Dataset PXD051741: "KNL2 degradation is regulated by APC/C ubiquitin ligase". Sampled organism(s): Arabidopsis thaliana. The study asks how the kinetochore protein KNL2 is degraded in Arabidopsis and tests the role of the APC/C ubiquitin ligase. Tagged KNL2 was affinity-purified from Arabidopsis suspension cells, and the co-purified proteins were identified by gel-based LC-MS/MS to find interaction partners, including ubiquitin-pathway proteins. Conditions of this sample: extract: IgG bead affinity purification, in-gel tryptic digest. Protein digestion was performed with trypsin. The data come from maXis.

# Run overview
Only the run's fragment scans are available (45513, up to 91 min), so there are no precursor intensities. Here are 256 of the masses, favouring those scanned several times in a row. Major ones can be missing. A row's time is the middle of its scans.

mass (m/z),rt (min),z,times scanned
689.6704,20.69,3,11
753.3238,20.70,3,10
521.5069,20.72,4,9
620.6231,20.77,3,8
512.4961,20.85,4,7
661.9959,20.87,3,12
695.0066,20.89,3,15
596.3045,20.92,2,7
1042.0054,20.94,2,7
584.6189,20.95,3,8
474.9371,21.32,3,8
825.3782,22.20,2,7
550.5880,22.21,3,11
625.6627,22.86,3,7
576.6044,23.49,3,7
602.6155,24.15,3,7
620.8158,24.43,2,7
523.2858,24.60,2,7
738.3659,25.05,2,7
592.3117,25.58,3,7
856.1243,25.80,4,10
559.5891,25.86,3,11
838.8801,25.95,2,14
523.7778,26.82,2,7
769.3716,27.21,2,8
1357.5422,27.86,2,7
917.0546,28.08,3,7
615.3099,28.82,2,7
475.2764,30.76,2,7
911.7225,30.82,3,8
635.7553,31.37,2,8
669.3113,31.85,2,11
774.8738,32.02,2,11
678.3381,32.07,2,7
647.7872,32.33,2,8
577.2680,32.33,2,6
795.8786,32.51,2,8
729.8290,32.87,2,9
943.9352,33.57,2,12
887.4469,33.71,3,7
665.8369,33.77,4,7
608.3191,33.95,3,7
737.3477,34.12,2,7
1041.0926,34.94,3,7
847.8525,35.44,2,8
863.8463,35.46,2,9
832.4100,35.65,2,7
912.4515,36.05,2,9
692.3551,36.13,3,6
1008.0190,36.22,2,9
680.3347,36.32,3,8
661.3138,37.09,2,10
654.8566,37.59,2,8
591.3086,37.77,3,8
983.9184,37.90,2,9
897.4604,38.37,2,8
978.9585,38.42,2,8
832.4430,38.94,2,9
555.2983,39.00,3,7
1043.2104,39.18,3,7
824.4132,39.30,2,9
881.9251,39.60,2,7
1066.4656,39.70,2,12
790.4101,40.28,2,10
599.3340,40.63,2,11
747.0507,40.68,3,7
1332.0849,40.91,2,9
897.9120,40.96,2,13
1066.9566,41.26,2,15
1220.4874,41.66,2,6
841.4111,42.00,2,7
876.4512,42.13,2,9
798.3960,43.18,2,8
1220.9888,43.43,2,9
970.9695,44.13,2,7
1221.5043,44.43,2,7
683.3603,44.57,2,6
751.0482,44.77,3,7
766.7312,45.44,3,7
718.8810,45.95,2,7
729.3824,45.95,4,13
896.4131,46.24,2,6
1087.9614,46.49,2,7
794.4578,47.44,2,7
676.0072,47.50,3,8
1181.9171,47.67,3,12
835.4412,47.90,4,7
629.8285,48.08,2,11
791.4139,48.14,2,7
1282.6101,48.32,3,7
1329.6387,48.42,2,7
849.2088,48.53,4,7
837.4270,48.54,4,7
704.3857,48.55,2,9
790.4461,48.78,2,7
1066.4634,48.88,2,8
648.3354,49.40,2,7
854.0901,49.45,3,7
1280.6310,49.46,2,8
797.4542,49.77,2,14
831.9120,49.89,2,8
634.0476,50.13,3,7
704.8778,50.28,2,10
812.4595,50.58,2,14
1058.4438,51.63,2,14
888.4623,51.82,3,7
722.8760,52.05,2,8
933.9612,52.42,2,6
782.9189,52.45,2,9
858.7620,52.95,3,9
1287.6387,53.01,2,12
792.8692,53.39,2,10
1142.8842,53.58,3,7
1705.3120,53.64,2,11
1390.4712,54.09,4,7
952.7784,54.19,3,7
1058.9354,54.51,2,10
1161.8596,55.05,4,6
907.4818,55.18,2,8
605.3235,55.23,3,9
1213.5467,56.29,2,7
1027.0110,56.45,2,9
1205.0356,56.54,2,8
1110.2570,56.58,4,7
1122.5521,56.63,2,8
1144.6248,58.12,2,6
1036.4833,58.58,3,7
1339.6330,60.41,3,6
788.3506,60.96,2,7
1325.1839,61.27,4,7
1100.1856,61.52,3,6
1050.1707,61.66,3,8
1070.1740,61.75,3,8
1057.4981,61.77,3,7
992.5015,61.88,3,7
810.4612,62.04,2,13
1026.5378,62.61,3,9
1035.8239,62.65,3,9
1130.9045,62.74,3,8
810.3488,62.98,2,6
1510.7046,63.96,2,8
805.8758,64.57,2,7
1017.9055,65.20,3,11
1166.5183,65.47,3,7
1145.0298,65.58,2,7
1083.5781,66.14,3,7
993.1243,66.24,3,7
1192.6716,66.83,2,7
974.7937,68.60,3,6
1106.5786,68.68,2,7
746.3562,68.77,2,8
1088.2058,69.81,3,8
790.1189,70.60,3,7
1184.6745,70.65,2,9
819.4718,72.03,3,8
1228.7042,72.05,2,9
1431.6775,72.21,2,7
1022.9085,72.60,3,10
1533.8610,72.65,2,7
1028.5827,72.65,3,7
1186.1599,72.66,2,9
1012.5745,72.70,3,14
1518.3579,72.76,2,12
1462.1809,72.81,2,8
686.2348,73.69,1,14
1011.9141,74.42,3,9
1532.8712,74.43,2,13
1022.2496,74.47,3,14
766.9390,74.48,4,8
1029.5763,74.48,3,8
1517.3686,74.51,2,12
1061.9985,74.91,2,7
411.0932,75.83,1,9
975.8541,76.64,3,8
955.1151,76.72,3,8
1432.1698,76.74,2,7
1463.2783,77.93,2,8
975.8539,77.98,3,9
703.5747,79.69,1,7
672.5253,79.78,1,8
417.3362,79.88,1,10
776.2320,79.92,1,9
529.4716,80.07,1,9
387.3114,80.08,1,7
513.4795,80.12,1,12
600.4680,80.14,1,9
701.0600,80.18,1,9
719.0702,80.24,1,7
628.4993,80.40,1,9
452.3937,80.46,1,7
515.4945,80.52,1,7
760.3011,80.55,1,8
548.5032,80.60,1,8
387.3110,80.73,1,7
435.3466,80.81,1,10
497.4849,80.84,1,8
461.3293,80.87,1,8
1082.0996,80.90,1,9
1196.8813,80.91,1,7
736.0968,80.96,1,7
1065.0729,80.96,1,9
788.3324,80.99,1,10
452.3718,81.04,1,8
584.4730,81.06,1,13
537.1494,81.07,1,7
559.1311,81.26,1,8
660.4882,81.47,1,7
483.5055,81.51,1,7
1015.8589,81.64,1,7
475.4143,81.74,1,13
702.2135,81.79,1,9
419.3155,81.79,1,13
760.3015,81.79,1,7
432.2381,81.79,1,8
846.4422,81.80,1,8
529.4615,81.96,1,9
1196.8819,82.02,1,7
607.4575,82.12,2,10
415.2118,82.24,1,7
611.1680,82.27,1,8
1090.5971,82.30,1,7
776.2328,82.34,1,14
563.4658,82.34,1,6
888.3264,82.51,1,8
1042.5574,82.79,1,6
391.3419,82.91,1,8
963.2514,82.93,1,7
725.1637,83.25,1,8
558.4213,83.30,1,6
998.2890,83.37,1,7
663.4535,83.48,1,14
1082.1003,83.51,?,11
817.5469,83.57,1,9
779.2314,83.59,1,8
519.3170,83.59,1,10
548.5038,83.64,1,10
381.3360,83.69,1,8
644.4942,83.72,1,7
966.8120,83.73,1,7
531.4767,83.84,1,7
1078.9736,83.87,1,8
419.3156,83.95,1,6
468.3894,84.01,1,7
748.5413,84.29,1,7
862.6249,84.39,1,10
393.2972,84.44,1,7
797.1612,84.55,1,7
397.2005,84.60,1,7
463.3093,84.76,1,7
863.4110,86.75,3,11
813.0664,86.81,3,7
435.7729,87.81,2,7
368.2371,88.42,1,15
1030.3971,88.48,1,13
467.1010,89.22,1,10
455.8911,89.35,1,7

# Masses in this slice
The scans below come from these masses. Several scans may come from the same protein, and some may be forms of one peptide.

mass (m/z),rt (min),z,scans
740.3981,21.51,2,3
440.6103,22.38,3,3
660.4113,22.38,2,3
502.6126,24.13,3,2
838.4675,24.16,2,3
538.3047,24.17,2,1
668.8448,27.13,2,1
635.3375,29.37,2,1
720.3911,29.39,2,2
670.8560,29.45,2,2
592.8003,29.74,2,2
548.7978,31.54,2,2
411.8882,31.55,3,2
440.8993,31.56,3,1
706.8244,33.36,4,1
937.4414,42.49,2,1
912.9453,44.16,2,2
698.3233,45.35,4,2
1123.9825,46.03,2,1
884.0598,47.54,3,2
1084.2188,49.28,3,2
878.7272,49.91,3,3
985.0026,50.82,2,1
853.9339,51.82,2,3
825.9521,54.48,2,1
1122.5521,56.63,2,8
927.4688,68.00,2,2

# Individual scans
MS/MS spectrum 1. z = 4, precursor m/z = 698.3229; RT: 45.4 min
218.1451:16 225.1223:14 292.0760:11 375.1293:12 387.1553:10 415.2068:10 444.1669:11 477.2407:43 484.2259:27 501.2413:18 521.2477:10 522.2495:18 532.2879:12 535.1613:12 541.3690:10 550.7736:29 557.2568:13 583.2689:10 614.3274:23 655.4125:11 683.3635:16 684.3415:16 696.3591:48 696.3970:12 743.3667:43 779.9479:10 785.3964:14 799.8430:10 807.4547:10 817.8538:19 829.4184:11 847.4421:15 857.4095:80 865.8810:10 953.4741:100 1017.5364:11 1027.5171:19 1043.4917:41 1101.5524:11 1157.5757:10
Peak identities: y4 at 484.2259, y6 +SI at 684.3415, y7 +T at 785.3964, y9 +PA at 953.4741, y9²⁺ at 477.2407, y10²⁺ +F at 550.7736, y14²⁺ at 817.8538, y15³⁺ +L at 583.2689, b5 at 501.2413, b6 +L at 614.3274, b7 +E at 743.3667, b8 +N at 857.4095, b9 +W at 1043.4917, b9²⁺ at 522.2495, y15-NH3²⁺ at 865.8810, a8 at 829.4184, int(C[Carbamidomethyl]M) at 292.0760, int(C[Carbamidomethyl]MNE) at 535.1613
Candidates, best first:
1. RGADTLENWLC[Carbamidomethyl]MNEFPATSIHGDR, 90%
Source protein: DEAD-box ATP-dependent RNA helicase 11 (RH11, Q8LA13)

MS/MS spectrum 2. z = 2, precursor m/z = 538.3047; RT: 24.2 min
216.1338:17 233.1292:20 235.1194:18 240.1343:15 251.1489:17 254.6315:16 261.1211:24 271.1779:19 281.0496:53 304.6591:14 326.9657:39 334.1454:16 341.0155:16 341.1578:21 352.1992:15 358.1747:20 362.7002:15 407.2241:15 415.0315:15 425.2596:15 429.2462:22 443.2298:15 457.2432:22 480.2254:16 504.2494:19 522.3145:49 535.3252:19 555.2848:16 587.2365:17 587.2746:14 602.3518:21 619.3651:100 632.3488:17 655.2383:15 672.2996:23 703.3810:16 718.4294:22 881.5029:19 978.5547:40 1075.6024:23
Peak identities: y3 +HLR at 425.2596, y4 +P at 522.3145, y5 +P at 619.3651, y6 +V at 718.4294, y7 +Y at 881.5029, y8 +P at 978.5547, b3 +PPY at 358.1747, b4 +V at 457.2432, y2-NH3 at 271.1779, a4 at 429.2462, prec at 1075.6024
Candidates, best first:
1. PPYVPPHLR, 99%
Source protein: DEAD-box ATP-dependent RNA helicase 11 (RH11, Q8LA13)

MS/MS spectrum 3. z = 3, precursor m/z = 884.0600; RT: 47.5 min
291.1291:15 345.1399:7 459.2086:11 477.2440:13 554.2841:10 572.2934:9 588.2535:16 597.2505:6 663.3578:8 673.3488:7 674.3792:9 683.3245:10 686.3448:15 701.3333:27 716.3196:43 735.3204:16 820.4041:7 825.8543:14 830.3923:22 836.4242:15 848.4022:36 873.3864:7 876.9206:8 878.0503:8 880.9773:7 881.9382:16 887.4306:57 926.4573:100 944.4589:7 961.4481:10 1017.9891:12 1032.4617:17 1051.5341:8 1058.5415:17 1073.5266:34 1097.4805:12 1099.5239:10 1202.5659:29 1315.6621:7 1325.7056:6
Peak identities: y9²⁺ at 477.2440, y14²⁺ at 825.8543, y17²⁺ +NWL at 1032.4617, b4 at 345.1399, y15-H2O²⁺ at 873.3864, prec-H2O³⁺ at 878.0503
Candidates, best first:
1. GADTLENWLC[Carbamidomethyl]M[Oxidation]NEFPATSIHGDR, 60%
Source protein: DEAD-box ATP-dependent RNA helicase 11 (RH11, Q8LA13), if the peptide is right

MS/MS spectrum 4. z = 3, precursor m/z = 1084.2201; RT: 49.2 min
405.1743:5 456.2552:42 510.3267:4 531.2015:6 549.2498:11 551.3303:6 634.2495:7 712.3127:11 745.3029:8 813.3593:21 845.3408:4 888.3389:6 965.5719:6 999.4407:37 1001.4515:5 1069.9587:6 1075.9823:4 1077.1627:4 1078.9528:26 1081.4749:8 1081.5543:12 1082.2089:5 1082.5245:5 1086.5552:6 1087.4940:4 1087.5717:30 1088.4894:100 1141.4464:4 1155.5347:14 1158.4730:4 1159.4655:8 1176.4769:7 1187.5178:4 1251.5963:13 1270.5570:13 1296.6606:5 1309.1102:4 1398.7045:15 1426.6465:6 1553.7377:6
Peak identities: y4 at 456.2552, y9 at 965.5719, y5-H2O at 551.3303, b13-H2O at 1187.5178
Candidates, best first:
1. SQSGPVDATTSSSPLSDSPSGNLISPVLIPPSR, 60%
Source protein: Translation initiation factor eIF2B subunit delta (F27K7.2, Q9M999), if the peptide is right

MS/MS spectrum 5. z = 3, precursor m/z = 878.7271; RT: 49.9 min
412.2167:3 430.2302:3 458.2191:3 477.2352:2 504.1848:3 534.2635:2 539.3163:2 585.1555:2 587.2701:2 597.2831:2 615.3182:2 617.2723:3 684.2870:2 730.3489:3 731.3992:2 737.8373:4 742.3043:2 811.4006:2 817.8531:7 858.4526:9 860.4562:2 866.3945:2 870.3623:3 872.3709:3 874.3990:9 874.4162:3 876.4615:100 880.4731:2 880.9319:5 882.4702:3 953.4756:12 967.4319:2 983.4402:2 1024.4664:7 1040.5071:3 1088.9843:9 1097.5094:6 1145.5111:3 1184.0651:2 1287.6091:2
Compared with scan 1, the neutral mass is about 156.10 Da lighter. Recurring here: scan 1's y9, y9²⁺ and y14²⁺. Shifted by that mass: scan 1's b6 to 458.2191 (b5 here), b7 to 587.2701 (b6 here).
Peak identities: y9 at 953.4756, y9²⁺ at 477.2352, y13²⁺ at 737.8373, y14²⁺ +C[Carbamidomethyl] at 817.8531, y15²⁺ +L at 874.3990, y16²⁺ +W at 967.4319, y17²⁺ +N at 1024.4664, y18²⁺ +E at 1088.9843, y19²⁺ +L at 1145.5111, b5 at 458.2191, b6 +E at 587.2701, b7-NH3 at 684.2870, b8-NH3 at 870.3623, b9-NH3 at 983.4402, a5 at 430.2302
Candidates, best first:
1. GADTLENWLC[Carbamidomethyl]MNEFPATSIHGDR, 90%
Source protein: DEAD-box ATP-dependent RNA helicase 11 (RH11, Q8LA13)

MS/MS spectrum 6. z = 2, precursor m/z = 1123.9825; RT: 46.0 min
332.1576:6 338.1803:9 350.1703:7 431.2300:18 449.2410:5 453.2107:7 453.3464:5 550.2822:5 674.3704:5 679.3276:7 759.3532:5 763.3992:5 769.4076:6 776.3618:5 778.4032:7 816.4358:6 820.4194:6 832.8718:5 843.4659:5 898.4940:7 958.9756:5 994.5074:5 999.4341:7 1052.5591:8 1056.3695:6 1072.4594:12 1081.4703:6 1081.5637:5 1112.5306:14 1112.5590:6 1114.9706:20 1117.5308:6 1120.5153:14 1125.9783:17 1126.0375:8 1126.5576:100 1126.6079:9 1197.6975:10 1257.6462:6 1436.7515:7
Peak identities: y2 +YR at 338.1803, y3 +D at 453.2107, y8 at 1056.3695, b7 at 763.3992, prec-H2O²⁺ at 1114.9706
Candidates, best first:
1. QLSTGYLEDALDEDDEDYR, 60%
Source protein: Protein LEO1 homolog (VIP4, Q9FNQ0), if the peptide is right

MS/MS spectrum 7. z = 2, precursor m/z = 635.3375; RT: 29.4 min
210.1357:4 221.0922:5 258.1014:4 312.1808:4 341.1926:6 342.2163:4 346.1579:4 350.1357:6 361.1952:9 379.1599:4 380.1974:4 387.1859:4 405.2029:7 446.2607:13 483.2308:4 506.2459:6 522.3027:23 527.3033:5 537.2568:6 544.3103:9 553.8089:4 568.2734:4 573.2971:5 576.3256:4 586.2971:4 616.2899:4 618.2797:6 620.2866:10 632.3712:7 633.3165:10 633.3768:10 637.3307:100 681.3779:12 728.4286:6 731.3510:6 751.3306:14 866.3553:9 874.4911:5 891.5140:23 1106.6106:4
Peak identities: y5 at 681.3779, y5²⁺ at 341.1926, y7 +PI at 891.5140, y7²⁺ at 446.2607, y10 +GGT at 1106.6106, y10²⁺ at 553.8089, b2 +YG at 221.0922, b4 +GT at 379.1599, y7-NH3 at 874.4911, b9-NH3²⁺ at 483.2308
Candidates, best first:
1. YGGTPIHQQLR, 99%
Source protein: DEAD-box ATP-dependent RNA helicase 11 (RH11, Q8LA13)

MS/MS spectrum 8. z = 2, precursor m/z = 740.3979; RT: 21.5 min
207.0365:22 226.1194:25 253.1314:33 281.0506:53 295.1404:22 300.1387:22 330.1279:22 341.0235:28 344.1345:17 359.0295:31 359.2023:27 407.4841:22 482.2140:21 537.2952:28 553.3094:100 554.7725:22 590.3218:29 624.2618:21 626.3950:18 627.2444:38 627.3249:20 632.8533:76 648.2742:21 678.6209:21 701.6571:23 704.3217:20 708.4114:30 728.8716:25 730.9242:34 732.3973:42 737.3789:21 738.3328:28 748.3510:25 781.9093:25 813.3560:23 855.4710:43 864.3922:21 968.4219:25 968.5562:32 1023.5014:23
Peak identities: y3 +SPR at 359.2023, y5 +PP at 553.3094, y8 +SSK at 855.4710, y9 +I at 968.5562, y12²⁺ +PQA at 632.8533, b4-H2O at 295.1404
Candidates, best first:
1. GASPQAISSKPPSPR, 90%
Source protein: Protein IQ-DOMAIN 14 (IQD14, Q8LPG9)

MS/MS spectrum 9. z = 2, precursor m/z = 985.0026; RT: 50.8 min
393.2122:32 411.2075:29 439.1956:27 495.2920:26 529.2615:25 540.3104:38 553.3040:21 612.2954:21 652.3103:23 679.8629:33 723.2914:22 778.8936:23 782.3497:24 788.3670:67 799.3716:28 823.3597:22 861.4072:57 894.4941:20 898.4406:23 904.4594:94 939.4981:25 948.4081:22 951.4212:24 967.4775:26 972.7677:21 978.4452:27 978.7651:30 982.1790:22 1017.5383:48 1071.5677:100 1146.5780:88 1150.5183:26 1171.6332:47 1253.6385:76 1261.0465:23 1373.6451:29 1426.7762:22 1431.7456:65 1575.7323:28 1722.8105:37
Peak identities: y11 at 1071.5677, y14 +NFV at 1431.7456, b4 at 439.1956, b6 +VN at 652.3103, b7 +F at 799.3716, b8 +V at 898.4406, b7-NH3 at 782.3497, b9-H2O at 967.4775
Candidates, best first:
1. SFGFVNFVSPEAAAVAVEK, 90%
Source protein: Polyadenylate-binding protein 5 (PAB5, Q05196)

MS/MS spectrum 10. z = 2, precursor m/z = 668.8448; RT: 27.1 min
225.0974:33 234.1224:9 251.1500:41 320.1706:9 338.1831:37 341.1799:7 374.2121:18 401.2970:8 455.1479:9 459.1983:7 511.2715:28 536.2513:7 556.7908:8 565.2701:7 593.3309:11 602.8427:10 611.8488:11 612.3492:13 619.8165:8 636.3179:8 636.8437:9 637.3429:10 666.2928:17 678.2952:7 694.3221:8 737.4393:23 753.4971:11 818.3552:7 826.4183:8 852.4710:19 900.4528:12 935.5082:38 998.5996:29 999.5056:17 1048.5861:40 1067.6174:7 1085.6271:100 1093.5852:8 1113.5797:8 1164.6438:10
Peak identities: y3 +AQR at 374.2121, y4 +H at 511.2715, y6 +LL at 737.4393, y7 +D at 852.4710, y8 +M[Oxidation] at 999.5056, y9²⁺ +L at 556.7908, b2 +SH at 225.0974, b3 +L at 338.1831, b7 at 826.4183, y8-CH4SO at 935.5082, y9-CH4SO at 1048.5861, b3-H2O at 320.1706, prec-CH4SO²⁺ at 636.8437, prec-CH4SO²⁺ M+1 at 637.3429
Candidates, best first:
1. SHLM[Oxidation]DLLHAQR, 99%
Source protein: DEAD-box ATP-dependent RNA helicase 11 (RH11, Q8LA13) (or a close relative)

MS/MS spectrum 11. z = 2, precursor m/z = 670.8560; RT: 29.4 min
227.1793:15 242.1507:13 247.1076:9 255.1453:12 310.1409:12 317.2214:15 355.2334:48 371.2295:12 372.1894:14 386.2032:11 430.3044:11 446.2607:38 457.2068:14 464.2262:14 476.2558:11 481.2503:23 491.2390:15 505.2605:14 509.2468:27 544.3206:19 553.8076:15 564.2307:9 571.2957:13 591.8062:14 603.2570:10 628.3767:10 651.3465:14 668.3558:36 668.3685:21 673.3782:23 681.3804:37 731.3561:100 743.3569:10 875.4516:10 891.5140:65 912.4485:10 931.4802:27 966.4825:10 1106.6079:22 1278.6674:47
Against scan 7, the neutral mass is about 71.04 Da heavier. The peaks in common include scan 7's y5, y7, y7²⁺, y10 and y10²⁺.
Peak identities: y4 at 544.3206, y5 +H at 681.3804, y7 +PI at 891.5140, y7²⁺ at 446.2607, y10 +GGT at 1106.6079, y10²⁺ at 553.8076
Candidates, best first:
1. AYGGTPIHQQLR, 80%
Source protein: DEAD-box ATP-dependent RNA helicase 11 (RH11, Q8LA13), if the peptide is right

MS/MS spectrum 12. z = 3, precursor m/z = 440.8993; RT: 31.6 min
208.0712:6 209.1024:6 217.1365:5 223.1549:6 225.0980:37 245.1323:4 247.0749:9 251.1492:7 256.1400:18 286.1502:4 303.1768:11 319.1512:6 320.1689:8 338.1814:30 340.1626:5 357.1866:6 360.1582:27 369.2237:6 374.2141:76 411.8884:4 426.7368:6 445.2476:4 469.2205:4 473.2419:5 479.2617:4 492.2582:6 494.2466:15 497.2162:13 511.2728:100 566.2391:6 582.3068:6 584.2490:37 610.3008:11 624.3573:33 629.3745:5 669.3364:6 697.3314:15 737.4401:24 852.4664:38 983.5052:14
Compared with scan 10, the neutral mass is about 16.00 Da lighter. Recurring here: that scan's b2, b3, y3, y4, y6 and y7. Moved by the same mass: scan 10's y8 to 983.5052.
Peak identities: y2 +QR at 303.1768, y3 +A at 374.2141, y4 +H at 511.2728, y4²⁺ at 256.1400, y5 +L at 624.3573, y6 +L at 737.4401, y6²⁺ at 369.2237, y7 +D at 852.4664, y7²⁺ at 426.7368, y8 +M at 983.5052, y8²⁺ at 492.2582, y10³⁺ +HL at 411.8884, b2 +SH at 225.0980, b3 +L at 338.1814, b4 +M at 469.2205, b5 +D at 584.2490, b6 +L at 697.3314, y2-NH3 at 286.1502, y3-NH3 at 357.1866, y4-NH3 at 494.2466, b3-H2O at 320.1689, b5-H2O at 566.2391, b6-H2O²⁺ at 340.1626, a6 at 669.3364, int(HA) at 209.1024, int(LM-CO) at 217.1365, int(HL-CO) at 223.1549, int(LM) at 245.1323, int(MD) at 247.0749, int(HL) at 251.1492, int(LMD) at 360.1582, int(LMDL) at 473.2419, int(DLLH) at 479.2617, int(HLMD) at 497.2162
Candidates, best first:
1. SHLMDLLHAQR, 99%
Source protein: DEAD-box ATP-dependent RNA helicase 11 (RH11, Q8LA13) (or a close relative)

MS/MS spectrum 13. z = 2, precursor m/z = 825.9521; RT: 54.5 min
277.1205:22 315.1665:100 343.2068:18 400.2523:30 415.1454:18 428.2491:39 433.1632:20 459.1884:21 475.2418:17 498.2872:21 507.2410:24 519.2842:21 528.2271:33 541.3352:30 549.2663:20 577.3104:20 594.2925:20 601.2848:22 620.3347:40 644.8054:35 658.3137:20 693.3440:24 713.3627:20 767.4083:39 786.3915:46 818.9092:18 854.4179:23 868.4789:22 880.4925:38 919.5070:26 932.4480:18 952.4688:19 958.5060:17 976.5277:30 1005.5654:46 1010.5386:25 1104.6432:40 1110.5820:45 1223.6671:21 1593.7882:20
Peak identities: y5 at 519.2842, y6 +T at 620.3347, y7 +F at 767.4083, y8 +L at 880.4925, y10 +TE at 1110.5820, y11 +I at 1223.6671, b3 +TVN at 315.1665, b4 +I at 428.2491, b5 +I at 541.3352
Candidates, best first:
1. TVNIITELFTSGSLR, 90%
Source protein: Probable serine/threonine-protein kinase WNK6 (WNK6, Q8S8Y8) (or a close relative)

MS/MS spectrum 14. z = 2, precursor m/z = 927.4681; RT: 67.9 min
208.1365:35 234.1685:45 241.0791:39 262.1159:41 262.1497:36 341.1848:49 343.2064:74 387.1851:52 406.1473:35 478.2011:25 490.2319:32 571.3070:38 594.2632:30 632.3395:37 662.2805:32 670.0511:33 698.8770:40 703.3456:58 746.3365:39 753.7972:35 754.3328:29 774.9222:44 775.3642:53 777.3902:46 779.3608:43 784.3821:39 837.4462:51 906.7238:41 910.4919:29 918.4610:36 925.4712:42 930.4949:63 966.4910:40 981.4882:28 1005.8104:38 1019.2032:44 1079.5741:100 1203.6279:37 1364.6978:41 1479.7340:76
Peak identities: y2 +SR at 262.1497, y7 at 837.4462, y8 +E at 966.4910, y9 +I at 1079.5741, y13 at 1479.7340, b2 +NF at 262.1159, b4 +LD at 490.2319, b6 +GD at 662.2805, b7 +L at 775.3642, prec-H2O²⁺ at 918.4610
Candidates, best first:
1. NFLDGDLIESFLDLSR, 99%
Source protein: DNA damage-binding protein 1a (DDB1A, Q9M0V3)

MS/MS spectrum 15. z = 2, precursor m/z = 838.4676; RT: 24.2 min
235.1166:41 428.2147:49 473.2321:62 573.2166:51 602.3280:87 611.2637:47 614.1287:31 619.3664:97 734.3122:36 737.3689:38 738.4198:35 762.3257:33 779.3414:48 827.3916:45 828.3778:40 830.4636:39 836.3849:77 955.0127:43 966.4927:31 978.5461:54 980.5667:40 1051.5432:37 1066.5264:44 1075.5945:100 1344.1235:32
Peak identities: y5 at 619.3664, y8 +PYV at 978.5461, y9 +P at 1075.5945, b5 at 473.2321
Candidates, best first:
1. AVSQSKPPYVPPHLR, 90%
Source protein: DEAD-box ATP-dependent RNA helicase 11 (RH11, Q8LA13)

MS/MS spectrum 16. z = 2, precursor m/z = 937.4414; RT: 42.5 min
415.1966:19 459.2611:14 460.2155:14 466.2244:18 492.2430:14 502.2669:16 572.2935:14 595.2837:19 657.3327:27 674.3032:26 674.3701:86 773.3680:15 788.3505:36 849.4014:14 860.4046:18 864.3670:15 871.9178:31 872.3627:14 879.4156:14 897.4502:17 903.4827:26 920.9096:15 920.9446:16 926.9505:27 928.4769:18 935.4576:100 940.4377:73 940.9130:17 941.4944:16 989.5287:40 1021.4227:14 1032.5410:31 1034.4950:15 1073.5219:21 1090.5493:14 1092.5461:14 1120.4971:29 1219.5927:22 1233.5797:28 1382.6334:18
Peak identities: y6 at 674.3032, y7 +N at 788.3505, y10 +NFA at 1120.4971, y12 +YV at 1382.6334, b5 at 492.2430
Candidates, best first:
1. SLGYAYVNFANPEDASR, 90%
Source protein: Polyadenylate-binding protein 5 (PAB5, Q05196)

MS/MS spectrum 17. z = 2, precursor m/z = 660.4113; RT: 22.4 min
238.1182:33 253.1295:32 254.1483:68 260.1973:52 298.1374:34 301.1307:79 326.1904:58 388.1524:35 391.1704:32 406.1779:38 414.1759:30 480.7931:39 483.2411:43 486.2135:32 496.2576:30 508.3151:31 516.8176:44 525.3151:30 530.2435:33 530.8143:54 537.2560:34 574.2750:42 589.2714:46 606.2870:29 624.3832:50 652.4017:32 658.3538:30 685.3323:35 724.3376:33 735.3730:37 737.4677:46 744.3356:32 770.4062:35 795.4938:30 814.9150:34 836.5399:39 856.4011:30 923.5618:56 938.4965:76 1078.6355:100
Peak identities: y2 +IK at 260.1973, y4 +QH at 525.3151, y5 +V at 624.3832, y6 +L at 737.4677, y7 +V at 836.5399, y9 +NQ at 1078.6355, b8 at 923.5618, b9²⁺ +H at 530.8143
Candidates, best first:
1. KLNQVLVQHIK, 99%
Source protein: Dynamin-related protein 3B (DRP3B, Q8LFT2)

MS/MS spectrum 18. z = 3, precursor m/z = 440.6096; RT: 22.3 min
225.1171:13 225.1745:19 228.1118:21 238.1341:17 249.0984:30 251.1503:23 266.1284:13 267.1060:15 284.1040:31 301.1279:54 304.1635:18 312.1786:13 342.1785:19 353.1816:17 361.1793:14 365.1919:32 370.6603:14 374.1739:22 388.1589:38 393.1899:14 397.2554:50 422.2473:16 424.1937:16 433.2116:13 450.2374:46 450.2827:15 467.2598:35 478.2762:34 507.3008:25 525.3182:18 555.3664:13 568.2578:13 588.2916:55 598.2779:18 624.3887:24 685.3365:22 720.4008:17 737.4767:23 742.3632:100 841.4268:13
The same neutral mass as scan 17, in a different charge state and at about the same time. The peaks in common include that scan's y4, y5 and y6.
Peak identities: y3 +HIK at 397.2554, y4 +Q at 525.3182, y5 +V at 624.3887, y6 +L at 737.4767, y4-H2O at 507.3008, b4-NH3 at 467.2598
Candidates, best first:
1. KLNQVLVQHIK, 90%
Source protein: Dynamin-related protein 3B (DRP3B, Q8LFT2)

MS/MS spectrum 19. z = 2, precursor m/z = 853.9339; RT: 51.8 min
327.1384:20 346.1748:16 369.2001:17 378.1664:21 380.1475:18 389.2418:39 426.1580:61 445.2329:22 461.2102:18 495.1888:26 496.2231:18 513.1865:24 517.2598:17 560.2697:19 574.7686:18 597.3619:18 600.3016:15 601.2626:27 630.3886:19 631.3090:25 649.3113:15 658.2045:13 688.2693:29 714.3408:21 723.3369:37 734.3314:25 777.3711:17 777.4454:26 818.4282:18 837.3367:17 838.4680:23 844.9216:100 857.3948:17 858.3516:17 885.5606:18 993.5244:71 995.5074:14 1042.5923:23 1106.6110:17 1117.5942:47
Peak identities: y3 +EIK at 389.2418, y5 +LQ at 630.3886, y6 +F at 777.4454, y8 +SE at 993.5244, y9 +L at 1106.6110, b6 at 601.2626, b7 +L at 714.3408, y7-NH3²⁺ at 445.2329, b4-NH3 at 426.1580, b5-NH3 at 513.1865, prec-H2O²⁺ at 844.9216
Candidates, best first:
1. QQADSALSEFLQEIK, 90%
Source protein: Protein VAC14 homolog (VAC14, Q9ZU97)

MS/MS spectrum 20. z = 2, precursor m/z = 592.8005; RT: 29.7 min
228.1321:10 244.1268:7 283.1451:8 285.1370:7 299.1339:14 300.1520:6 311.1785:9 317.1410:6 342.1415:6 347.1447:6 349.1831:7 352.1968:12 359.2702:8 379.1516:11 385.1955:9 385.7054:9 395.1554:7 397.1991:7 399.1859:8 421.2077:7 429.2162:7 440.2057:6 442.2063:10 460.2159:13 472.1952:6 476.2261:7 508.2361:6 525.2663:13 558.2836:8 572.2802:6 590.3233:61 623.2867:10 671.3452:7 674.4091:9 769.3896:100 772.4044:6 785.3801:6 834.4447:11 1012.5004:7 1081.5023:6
Peak identities: y4 at 525.2663, y6 +PF at 769.3896, y6²⁺ at 385.1955, y9 +SGV at 1012.5004, b4 at 317.1410, y3-NH3 at 421.2077, y4-NH3 at 508.2361, b4-H2O at 299.1339, int(SGV) at 244.1268, int(PFSQ) at 460.2159
Candidates, best first:
1. ATSGVPFSQYK, 90%
Source protein: Protein VAC14 homolog (VAC14, Q9ZU97)

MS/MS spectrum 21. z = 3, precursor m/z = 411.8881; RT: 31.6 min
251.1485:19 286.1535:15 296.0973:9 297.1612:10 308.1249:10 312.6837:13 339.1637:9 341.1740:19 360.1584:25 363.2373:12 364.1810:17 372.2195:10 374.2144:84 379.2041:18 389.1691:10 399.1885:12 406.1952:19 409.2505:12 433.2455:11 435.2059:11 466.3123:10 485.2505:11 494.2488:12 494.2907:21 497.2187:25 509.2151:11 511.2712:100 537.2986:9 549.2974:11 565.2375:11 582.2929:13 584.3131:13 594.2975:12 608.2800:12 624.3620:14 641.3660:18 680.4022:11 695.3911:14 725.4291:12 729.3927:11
Against scan 12, the neutral mass is about 87.03 Da lighter. The peaks in common include scan 12's y3, y4 and y5. Moved by the same mass: scan 12's b3 to 251.1485 (b2 here), b5 to 497.2187 (b4 here).
Peak identities: y3 +AQR at 374.2144, y4 +H at 511.2712, y5 +L at 624.3620, y5²⁺ at 312.6837, b2 +HL at 251.1485, b4 +MD at 497.2187, y2-NH3 at 286.1535, y4-NH3 at 494.2488, b3-H2O at 364.1810, int(LMD) at 360.1584
Candidates, best first:
1. HLMDLLHAQR, 99%
Source protein: DEAD-box ATP-dependent RNA helicase 11 (RH11, Q8LA13) (or a close relative)

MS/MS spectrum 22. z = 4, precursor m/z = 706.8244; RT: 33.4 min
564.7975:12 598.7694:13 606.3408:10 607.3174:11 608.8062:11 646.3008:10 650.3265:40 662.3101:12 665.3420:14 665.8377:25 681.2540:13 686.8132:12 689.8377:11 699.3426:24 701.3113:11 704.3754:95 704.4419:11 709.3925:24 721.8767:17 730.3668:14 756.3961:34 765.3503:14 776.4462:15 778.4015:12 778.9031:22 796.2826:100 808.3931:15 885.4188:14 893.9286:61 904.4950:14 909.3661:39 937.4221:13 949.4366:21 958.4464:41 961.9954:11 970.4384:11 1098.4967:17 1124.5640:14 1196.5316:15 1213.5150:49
Peak identities: y5 at 606.3408, y7 +GI at 776.4462, y8 +Q at 904.4950, y10²⁺ +SH at 564.7975, y12²⁺ +NS at 665.3420, y13²⁺ +I at 721.8767, y14²⁺ +N at 778.9031, y16²⁺ +DD at 893.9286, y17²⁺ +E at 958.4464, b6 at 681.2540, b7 +D at 796.2826, b8 +L at 909.3661, y16-NH3²⁺ at 885.4188, y17-H2O²⁺ at 949.4366
Candidates, best first:
1. HQNEDGDLEDDNINSSHQGINFAVR, 90%
Source protein: Protein VAC14 homolog (VAC14, Q9ZU97)

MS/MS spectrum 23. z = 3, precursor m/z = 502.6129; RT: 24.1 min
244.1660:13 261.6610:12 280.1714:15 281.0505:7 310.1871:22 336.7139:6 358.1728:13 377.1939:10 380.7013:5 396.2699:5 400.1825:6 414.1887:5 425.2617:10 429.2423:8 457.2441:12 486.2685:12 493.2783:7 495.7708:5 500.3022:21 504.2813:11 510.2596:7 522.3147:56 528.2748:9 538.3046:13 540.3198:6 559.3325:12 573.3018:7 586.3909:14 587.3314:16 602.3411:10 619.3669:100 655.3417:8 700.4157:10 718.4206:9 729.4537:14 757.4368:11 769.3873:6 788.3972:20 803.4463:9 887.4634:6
Relative to scan 2, this peptide measures about 430.22 Da heavier. Shared peaks include scan 2's y3, y4 and y5. Moved by the same mass: scan 2's b3 to 788.3972 (b7 here), b4 to 887.4634 (b8 here).
Peak identities: y3 +HLR at 425.2617, y4 +P at 522.3147, y4²⁺ at 261.6610, y5 +P at 619.3669, y5²⁺ at 310.1871, y9²⁺ at 538.3046, b5 at 528.2748, b7 +PY at 788.3972, b8 +V at 887.4634, y5-NH3 at 602.3411, int(PPY) at 358.1728, int(PPYV) at 457.2441, int(KPPY) at 486.2685
Candidates, best first:
1. SQSKPPYVPPHLR, 99%
Source protein: DEAD-box ATP-dependent RNA helicase 11 (RH11, Q8LA13)

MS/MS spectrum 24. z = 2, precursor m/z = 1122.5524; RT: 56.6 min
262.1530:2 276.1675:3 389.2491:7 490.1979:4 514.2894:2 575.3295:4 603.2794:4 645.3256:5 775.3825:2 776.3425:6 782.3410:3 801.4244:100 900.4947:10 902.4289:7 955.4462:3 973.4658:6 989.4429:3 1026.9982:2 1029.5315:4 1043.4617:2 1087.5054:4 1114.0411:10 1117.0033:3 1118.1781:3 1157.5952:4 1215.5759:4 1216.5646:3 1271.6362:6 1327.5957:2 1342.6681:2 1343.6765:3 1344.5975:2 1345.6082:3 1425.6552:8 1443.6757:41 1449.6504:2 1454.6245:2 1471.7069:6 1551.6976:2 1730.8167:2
Peak identities: y2 +TR at 276.1675, y3 +L at 389.2491, y4 +W at 575.3295, y6 +PE at 801.4244, y7 +V at 900.4947, y8 +E at 1029.5315, y9 +Q at 1157.5952, y10 +N at 1271.6362, y11 +A at 1342.6681, y12 +E at 1471.7069, y14 +MQ at 1730.8167, b5 at 514.2894, b6 +M at 645.3256, b8 +QE at 902.4289, b9 +A at 973.4658, b10 +N at 1087.5054, b11 +Q at 1215.5759, b12 +E at 1344.5975, b13 +V at 1443.6757, b9-H2O at 955.4462, b12-NH3 at 1327.5957, b13-H2O at 1425.6552, prec-NH3²⁺ at 1114.0411, y11 M+1 at 1343.6765, b12 M+1 at 1345.6082
Candidates, best first:
1. SLAELMQEANQEVPEWLTR, 99%
Source protein: DEAD-box ATP-dependent RNA helicase 11 (RH11, Q8LA13)

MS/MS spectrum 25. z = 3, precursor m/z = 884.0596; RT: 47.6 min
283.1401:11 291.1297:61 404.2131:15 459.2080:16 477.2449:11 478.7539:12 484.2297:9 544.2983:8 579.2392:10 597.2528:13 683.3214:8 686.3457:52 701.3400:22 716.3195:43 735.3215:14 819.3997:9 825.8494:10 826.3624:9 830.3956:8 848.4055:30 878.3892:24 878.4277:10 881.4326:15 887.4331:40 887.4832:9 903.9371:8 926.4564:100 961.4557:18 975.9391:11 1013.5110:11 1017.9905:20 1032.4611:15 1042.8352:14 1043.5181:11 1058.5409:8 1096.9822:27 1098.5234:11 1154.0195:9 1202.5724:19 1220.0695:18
Relative to scan 5, this peptide measures about 16.00 Da heavier. The peaks in common include scan 5's y9²⁺. Shifted by that mass, divided by the ion's charge: that scan's y14²⁺ to 825.8494, y17²⁺ to 1032.4611, y18²⁺ to 1096.9822.
Peak identities: y4 at 484.2297, y9²⁺ at 477.2449, y14²⁺ at 825.8494, y17²⁺ +NWL at 1032.4611, y18²⁺ +E at 1096.9822, prec-NH3³⁺ at 878.3892
Candidates, best first:
1. GADTLENWLC[Carbamidomethyl]M[Oxidation]NEFPATSIHGDR, 60%
Source protein: DEAD-box ATP-dependent RNA helicase 11 (RH11, Q8LA13), if the peptide is right

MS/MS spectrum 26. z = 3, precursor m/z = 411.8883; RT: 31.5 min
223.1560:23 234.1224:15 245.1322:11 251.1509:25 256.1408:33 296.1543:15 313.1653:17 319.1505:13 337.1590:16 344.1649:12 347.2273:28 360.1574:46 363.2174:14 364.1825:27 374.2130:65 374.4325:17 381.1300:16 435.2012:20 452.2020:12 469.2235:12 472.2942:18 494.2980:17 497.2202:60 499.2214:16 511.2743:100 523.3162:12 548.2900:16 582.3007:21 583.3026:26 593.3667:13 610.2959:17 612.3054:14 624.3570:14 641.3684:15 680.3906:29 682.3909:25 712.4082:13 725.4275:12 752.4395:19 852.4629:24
Same precursor as scan 21 and at about the same time. The peaks in common include that scan's b2, b4, y3, y4 and y5.
Peak identities: y3 +AQR at 374.2130, y4 +H at 511.2743, y4²⁺ at 256.1408, y5 +L at 624.3570, y7 +DL at 852.4629, b2 +HL at 251.1509, b4 +MD at 497.2202, b5 +L at 610.2959, b3-H2O at 364.1825, a2 at 223.1560, a4 at 469.2235, int(LM) at 245.1322, int(HAQ) at 337.1590, int(LMD) at 360.1574
Candidates, best first:
1. HLMDLLHAQR, 99%
Source protein: DEAD-box ATP-dependent RNA helicase 11 (RH11, Q8LA13) (or a close relative)

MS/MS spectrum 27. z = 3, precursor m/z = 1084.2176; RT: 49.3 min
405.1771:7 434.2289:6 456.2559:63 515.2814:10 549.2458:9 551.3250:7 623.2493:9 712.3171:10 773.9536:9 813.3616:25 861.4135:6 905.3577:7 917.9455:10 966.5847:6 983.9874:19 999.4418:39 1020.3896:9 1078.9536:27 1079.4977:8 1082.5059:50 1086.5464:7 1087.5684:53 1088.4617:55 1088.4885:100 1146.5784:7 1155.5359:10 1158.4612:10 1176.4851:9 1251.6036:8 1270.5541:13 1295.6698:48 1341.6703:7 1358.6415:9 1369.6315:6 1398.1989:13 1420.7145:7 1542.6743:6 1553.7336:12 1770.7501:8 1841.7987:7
Peak identities: y4 at 456.2559, y15²⁺ at 773.9536, y5-H2O at 551.3250
Candidates, best first:
1. SQSGPVDATTSSSPLSDSPSGNLISPVLIPPSR, 60%
Source protein: Translation initiation factor eIF2B subunit delta (F27K7.2, Q9M999), if the peptide is right

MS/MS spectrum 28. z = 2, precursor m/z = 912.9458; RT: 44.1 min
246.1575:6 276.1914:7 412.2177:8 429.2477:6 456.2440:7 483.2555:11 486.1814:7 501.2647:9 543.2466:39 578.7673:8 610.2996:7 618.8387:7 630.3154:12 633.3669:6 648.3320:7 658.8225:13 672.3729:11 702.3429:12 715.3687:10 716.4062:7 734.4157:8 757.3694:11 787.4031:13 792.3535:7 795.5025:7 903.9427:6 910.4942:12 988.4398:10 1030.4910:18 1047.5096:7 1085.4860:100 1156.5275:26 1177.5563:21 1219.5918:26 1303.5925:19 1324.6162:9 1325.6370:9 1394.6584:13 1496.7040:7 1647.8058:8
Peak identities: y2 +AR at 246.1575, y6 at 672.3729, y7 +N[Deamidated] at 787.4031, y9 +NE at 1030.4910, y10 +F at 1177.5563, y11 +F at 1324.6162, y13 +TA at 1496.7040, b6 at 501.2647, b7 +F at 648.3320, b5-H2O at 412.2177, b6-H2O at 483.2555, b7-H2O at 630.3154, prec-H2O²⁺ at 903.9427
Candidates, best first:
1. SGIATAFFNEN[Deamidated]NAQLAR, 85%
Source protein: DEAD-box ATP-dependent RNA helicase 11 (RH11, Q8LA13)

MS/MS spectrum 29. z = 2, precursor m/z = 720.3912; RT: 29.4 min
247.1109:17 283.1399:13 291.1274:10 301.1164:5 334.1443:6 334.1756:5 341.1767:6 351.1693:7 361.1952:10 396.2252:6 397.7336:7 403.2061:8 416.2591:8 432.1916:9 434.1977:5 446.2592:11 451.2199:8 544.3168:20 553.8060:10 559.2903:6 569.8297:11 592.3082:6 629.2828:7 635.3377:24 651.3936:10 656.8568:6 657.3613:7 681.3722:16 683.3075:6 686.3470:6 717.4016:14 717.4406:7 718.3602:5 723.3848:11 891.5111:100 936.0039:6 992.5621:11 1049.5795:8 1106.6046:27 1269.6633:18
Against scan 7, the neutral mass is about 170.11 Da heavier. Shared peaks include that scan's y5, y7, y7²⁺, y10 and y10²⁺.
Peak identities: y3 +QLR at 416.2591, y4 +Q at 544.3168, y5 +H at 681.3722, y6²⁺ +I at 397.7336, y7 +P at 891.5111, y7²⁺ at 446.2592, y8 +T at 992.5621, y9 +G at 1049.5795, y10 +G at 1106.6046, y10²⁺ at 553.8060, y11 +Y at 1269.6633, y11²⁺ at 635.3377, b3 +VAY at 334.1756, int(PIHQQL) at 717.4016
Candidates, best first:
1. VAYGGTPIHQQLR, 99%
Source protein: DEAD-box ATP-dependent RNA helicase 11 (RH11, Q8LA13)

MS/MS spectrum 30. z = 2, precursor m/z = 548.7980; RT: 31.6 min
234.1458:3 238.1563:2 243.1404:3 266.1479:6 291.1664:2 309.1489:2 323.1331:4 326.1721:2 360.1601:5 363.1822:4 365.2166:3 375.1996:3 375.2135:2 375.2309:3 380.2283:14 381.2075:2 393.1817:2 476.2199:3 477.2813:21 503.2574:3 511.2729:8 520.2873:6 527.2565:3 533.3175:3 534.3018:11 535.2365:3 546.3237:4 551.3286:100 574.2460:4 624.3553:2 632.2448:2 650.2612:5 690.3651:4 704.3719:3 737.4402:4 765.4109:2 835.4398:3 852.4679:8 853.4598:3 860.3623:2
Against scan 21, this peptide measures about 137.06 Da lighter. Recurring here: scan 21's y4 and y5. Moved by the same mass: that scan's b4 to 360.1601 (b3 here).
Peak identities: y4 at 511.2729, y5 +L at 624.3553, y6 +L at 737.4402, y7 +D at 852.4679, b3 +LMD at 360.1601, y7-NH3 at 835.4398
Candidates, best first:
1. LMDLLHAQR, 70%
Source protein: DEAD-box ATP-dependent RNA helicase 11 (RH11, Q8LA13) (or a close relative), if the peptide is right

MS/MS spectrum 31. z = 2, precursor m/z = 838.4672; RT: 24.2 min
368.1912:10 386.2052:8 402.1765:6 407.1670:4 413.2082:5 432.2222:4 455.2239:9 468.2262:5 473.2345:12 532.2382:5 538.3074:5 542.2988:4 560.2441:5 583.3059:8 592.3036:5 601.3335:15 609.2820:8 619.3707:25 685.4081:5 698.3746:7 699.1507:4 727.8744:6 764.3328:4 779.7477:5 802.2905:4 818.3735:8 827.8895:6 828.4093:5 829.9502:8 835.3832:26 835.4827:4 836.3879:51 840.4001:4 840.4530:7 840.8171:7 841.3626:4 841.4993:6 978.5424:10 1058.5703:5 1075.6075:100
The same precursor as scan 15 and at about the same time. Recurring here: scan 15's b5, y5, y8 and y9.
Peak identities: y5 at 619.3707, y8 +PYV at 978.5424, y9 +P at 1075.6075, y9²⁺ at 538.3074, b4 at 386.2052, b5 +S at 473.2345, b6 +K at 601.3335, b7 +P at 698.3746, y9-NH3 at 1058.5703, b4-H2O at 368.1912, b5-H2O at 455.2239, prec-NH3²⁺ at 829.9502
Candidates, best first:
1. AVSQSKPPYVPPHLR, 90%
Source protein: DEAD-box ATP-dependent RNA helicase 11 (RH11, Q8LA13)

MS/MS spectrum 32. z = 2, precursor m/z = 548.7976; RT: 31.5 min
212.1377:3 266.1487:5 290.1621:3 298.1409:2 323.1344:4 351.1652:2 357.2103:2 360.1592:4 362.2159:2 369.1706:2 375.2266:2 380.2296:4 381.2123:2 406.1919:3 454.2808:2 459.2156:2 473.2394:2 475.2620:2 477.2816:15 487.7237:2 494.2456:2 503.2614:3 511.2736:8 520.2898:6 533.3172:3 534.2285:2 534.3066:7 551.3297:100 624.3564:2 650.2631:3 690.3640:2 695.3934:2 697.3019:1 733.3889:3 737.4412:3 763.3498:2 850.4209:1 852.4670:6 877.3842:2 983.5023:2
Against scan 21, this peptide measures about 137.06 Da lighter. Recurring here: that scan's y4 and y5. Shifted by that mass: that scan's b4 to 360.1592 (b3 here).
Peak identities: y4 at 511.2736, y5 +L at 624.3564, y6 +L at 737.4412, y7 +D at 852.4670, y8 +M at 983.5023, b3 +LMD at 360.1592, b4 +L at 473.2394, y4-NH3 at 494.2456
Candidates, best first:
1. LMDLLHAQR, 80%
Source protein: DEAD-box ATP-dependent RNA helicase 11 (RH11, Q8LA13) (or a close relative), if the peptide is right

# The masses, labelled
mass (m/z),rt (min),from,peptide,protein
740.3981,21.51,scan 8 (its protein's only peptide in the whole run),GASPQAISSKPPSPR,IQD14 (rests on one peptide)
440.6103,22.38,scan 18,KLNQVLVQHIK,DRP3B
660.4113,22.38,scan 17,KLNQVLVQHIK,DRP3B
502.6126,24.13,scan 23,SQSKPPYVPPHLR,RH11
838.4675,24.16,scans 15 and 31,AVSQSKPPYVPPHLR,RH11
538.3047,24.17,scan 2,PPYVPPHLR,RH11
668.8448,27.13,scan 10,SHLM[Oxidation]DLLHAQR,RH11 (or a close relative)
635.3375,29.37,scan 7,YGGTPIHQQLR,RH11
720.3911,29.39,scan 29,VAYGGTPIHQQLR,RH11
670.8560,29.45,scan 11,AYGGTPIHQQLR (uncertain),"RH11, if the peptide is right"
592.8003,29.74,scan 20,ATSGVPFSQYK,VAC14
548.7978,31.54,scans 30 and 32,LMDLLHAQR (uncertain),"RH11 (or a close relative), if the peptide is right"
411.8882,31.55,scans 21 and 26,HLMDLLHAQR,RH11 (or a close relative)
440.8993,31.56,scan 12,SHLMDLLHAQR,RH11 (or a close relative)
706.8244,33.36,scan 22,HQNEDGDLEDDNINSSHQGINFAVR,VAC14
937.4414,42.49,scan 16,SLGYAYVNFANPEDASR,PAB5
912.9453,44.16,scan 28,SGIATAFFNEN[Deamidated]NAQLAR,RH11
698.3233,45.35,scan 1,RGADTLENWLC[Carbamidomethyl]MNEFPATSIHGDR,RH11
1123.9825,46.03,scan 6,QLSTGYLEDALDEDDEDYR (uncertain),"VIP4, if the peptide is right"
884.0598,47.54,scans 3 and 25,GADTLENWLC[Carbamidomethyl]M[Oxidation]NEFPATSIHGDR (uncertain),"RH11, if the peptide is right"
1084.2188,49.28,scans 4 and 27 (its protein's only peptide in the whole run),SQSGPVDATTSSSPLSDSPSGNLISPVLIPPSR (uncertain),"F27K7.2, if the peptide is right (rests on one peptide)"
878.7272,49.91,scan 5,GADTLENWLC[Carbamidomethyl]MNEFPATSIHGDR,RH11
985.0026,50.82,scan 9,SFGFVNFVSPEAAAVAVEK,PAB5
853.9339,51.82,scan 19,QQADSALSEFLQEIK,VAC14
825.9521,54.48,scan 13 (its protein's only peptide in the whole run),TVNIITELFTSGSLR,WNK6 (or a close relative) (rests on one peptide)
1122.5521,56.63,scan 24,SLAELMQEANQEVPEWLTR,RH11
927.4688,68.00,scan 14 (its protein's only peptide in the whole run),NFLDGDLIESFLDLSR,DDB1A (rests on one peptide)

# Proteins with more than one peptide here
- Scans 1, 2, 5, 7, 10, 12, 15, 21, 23, 24, 26, 28, 29 and 31: 11 peptides of DEAD-box ATP-dependent RNA helicase 11 (RH11, Q8LA13). These scans cover residues 14-28, 262-274, 392-402, 419-442 and 505-540 of its 612 residues. 2 of the peptides could also come from a close relative. Scans 3, 11, 25, 30 and 32 may belong here too.
- Scans 9 and 16: 2 peptides of Polyadenylate-binding protein 5 (PAB5, Q05196). These scans cover residues 98-114 and 280-298 of its 682 residues.
- Scans 19, 20 and 22: 3 peptides of Protein VAC14 homolog (VAC14, Q9ZU97). These scans cover residues 232-246 and 622-657 of its 743 residues.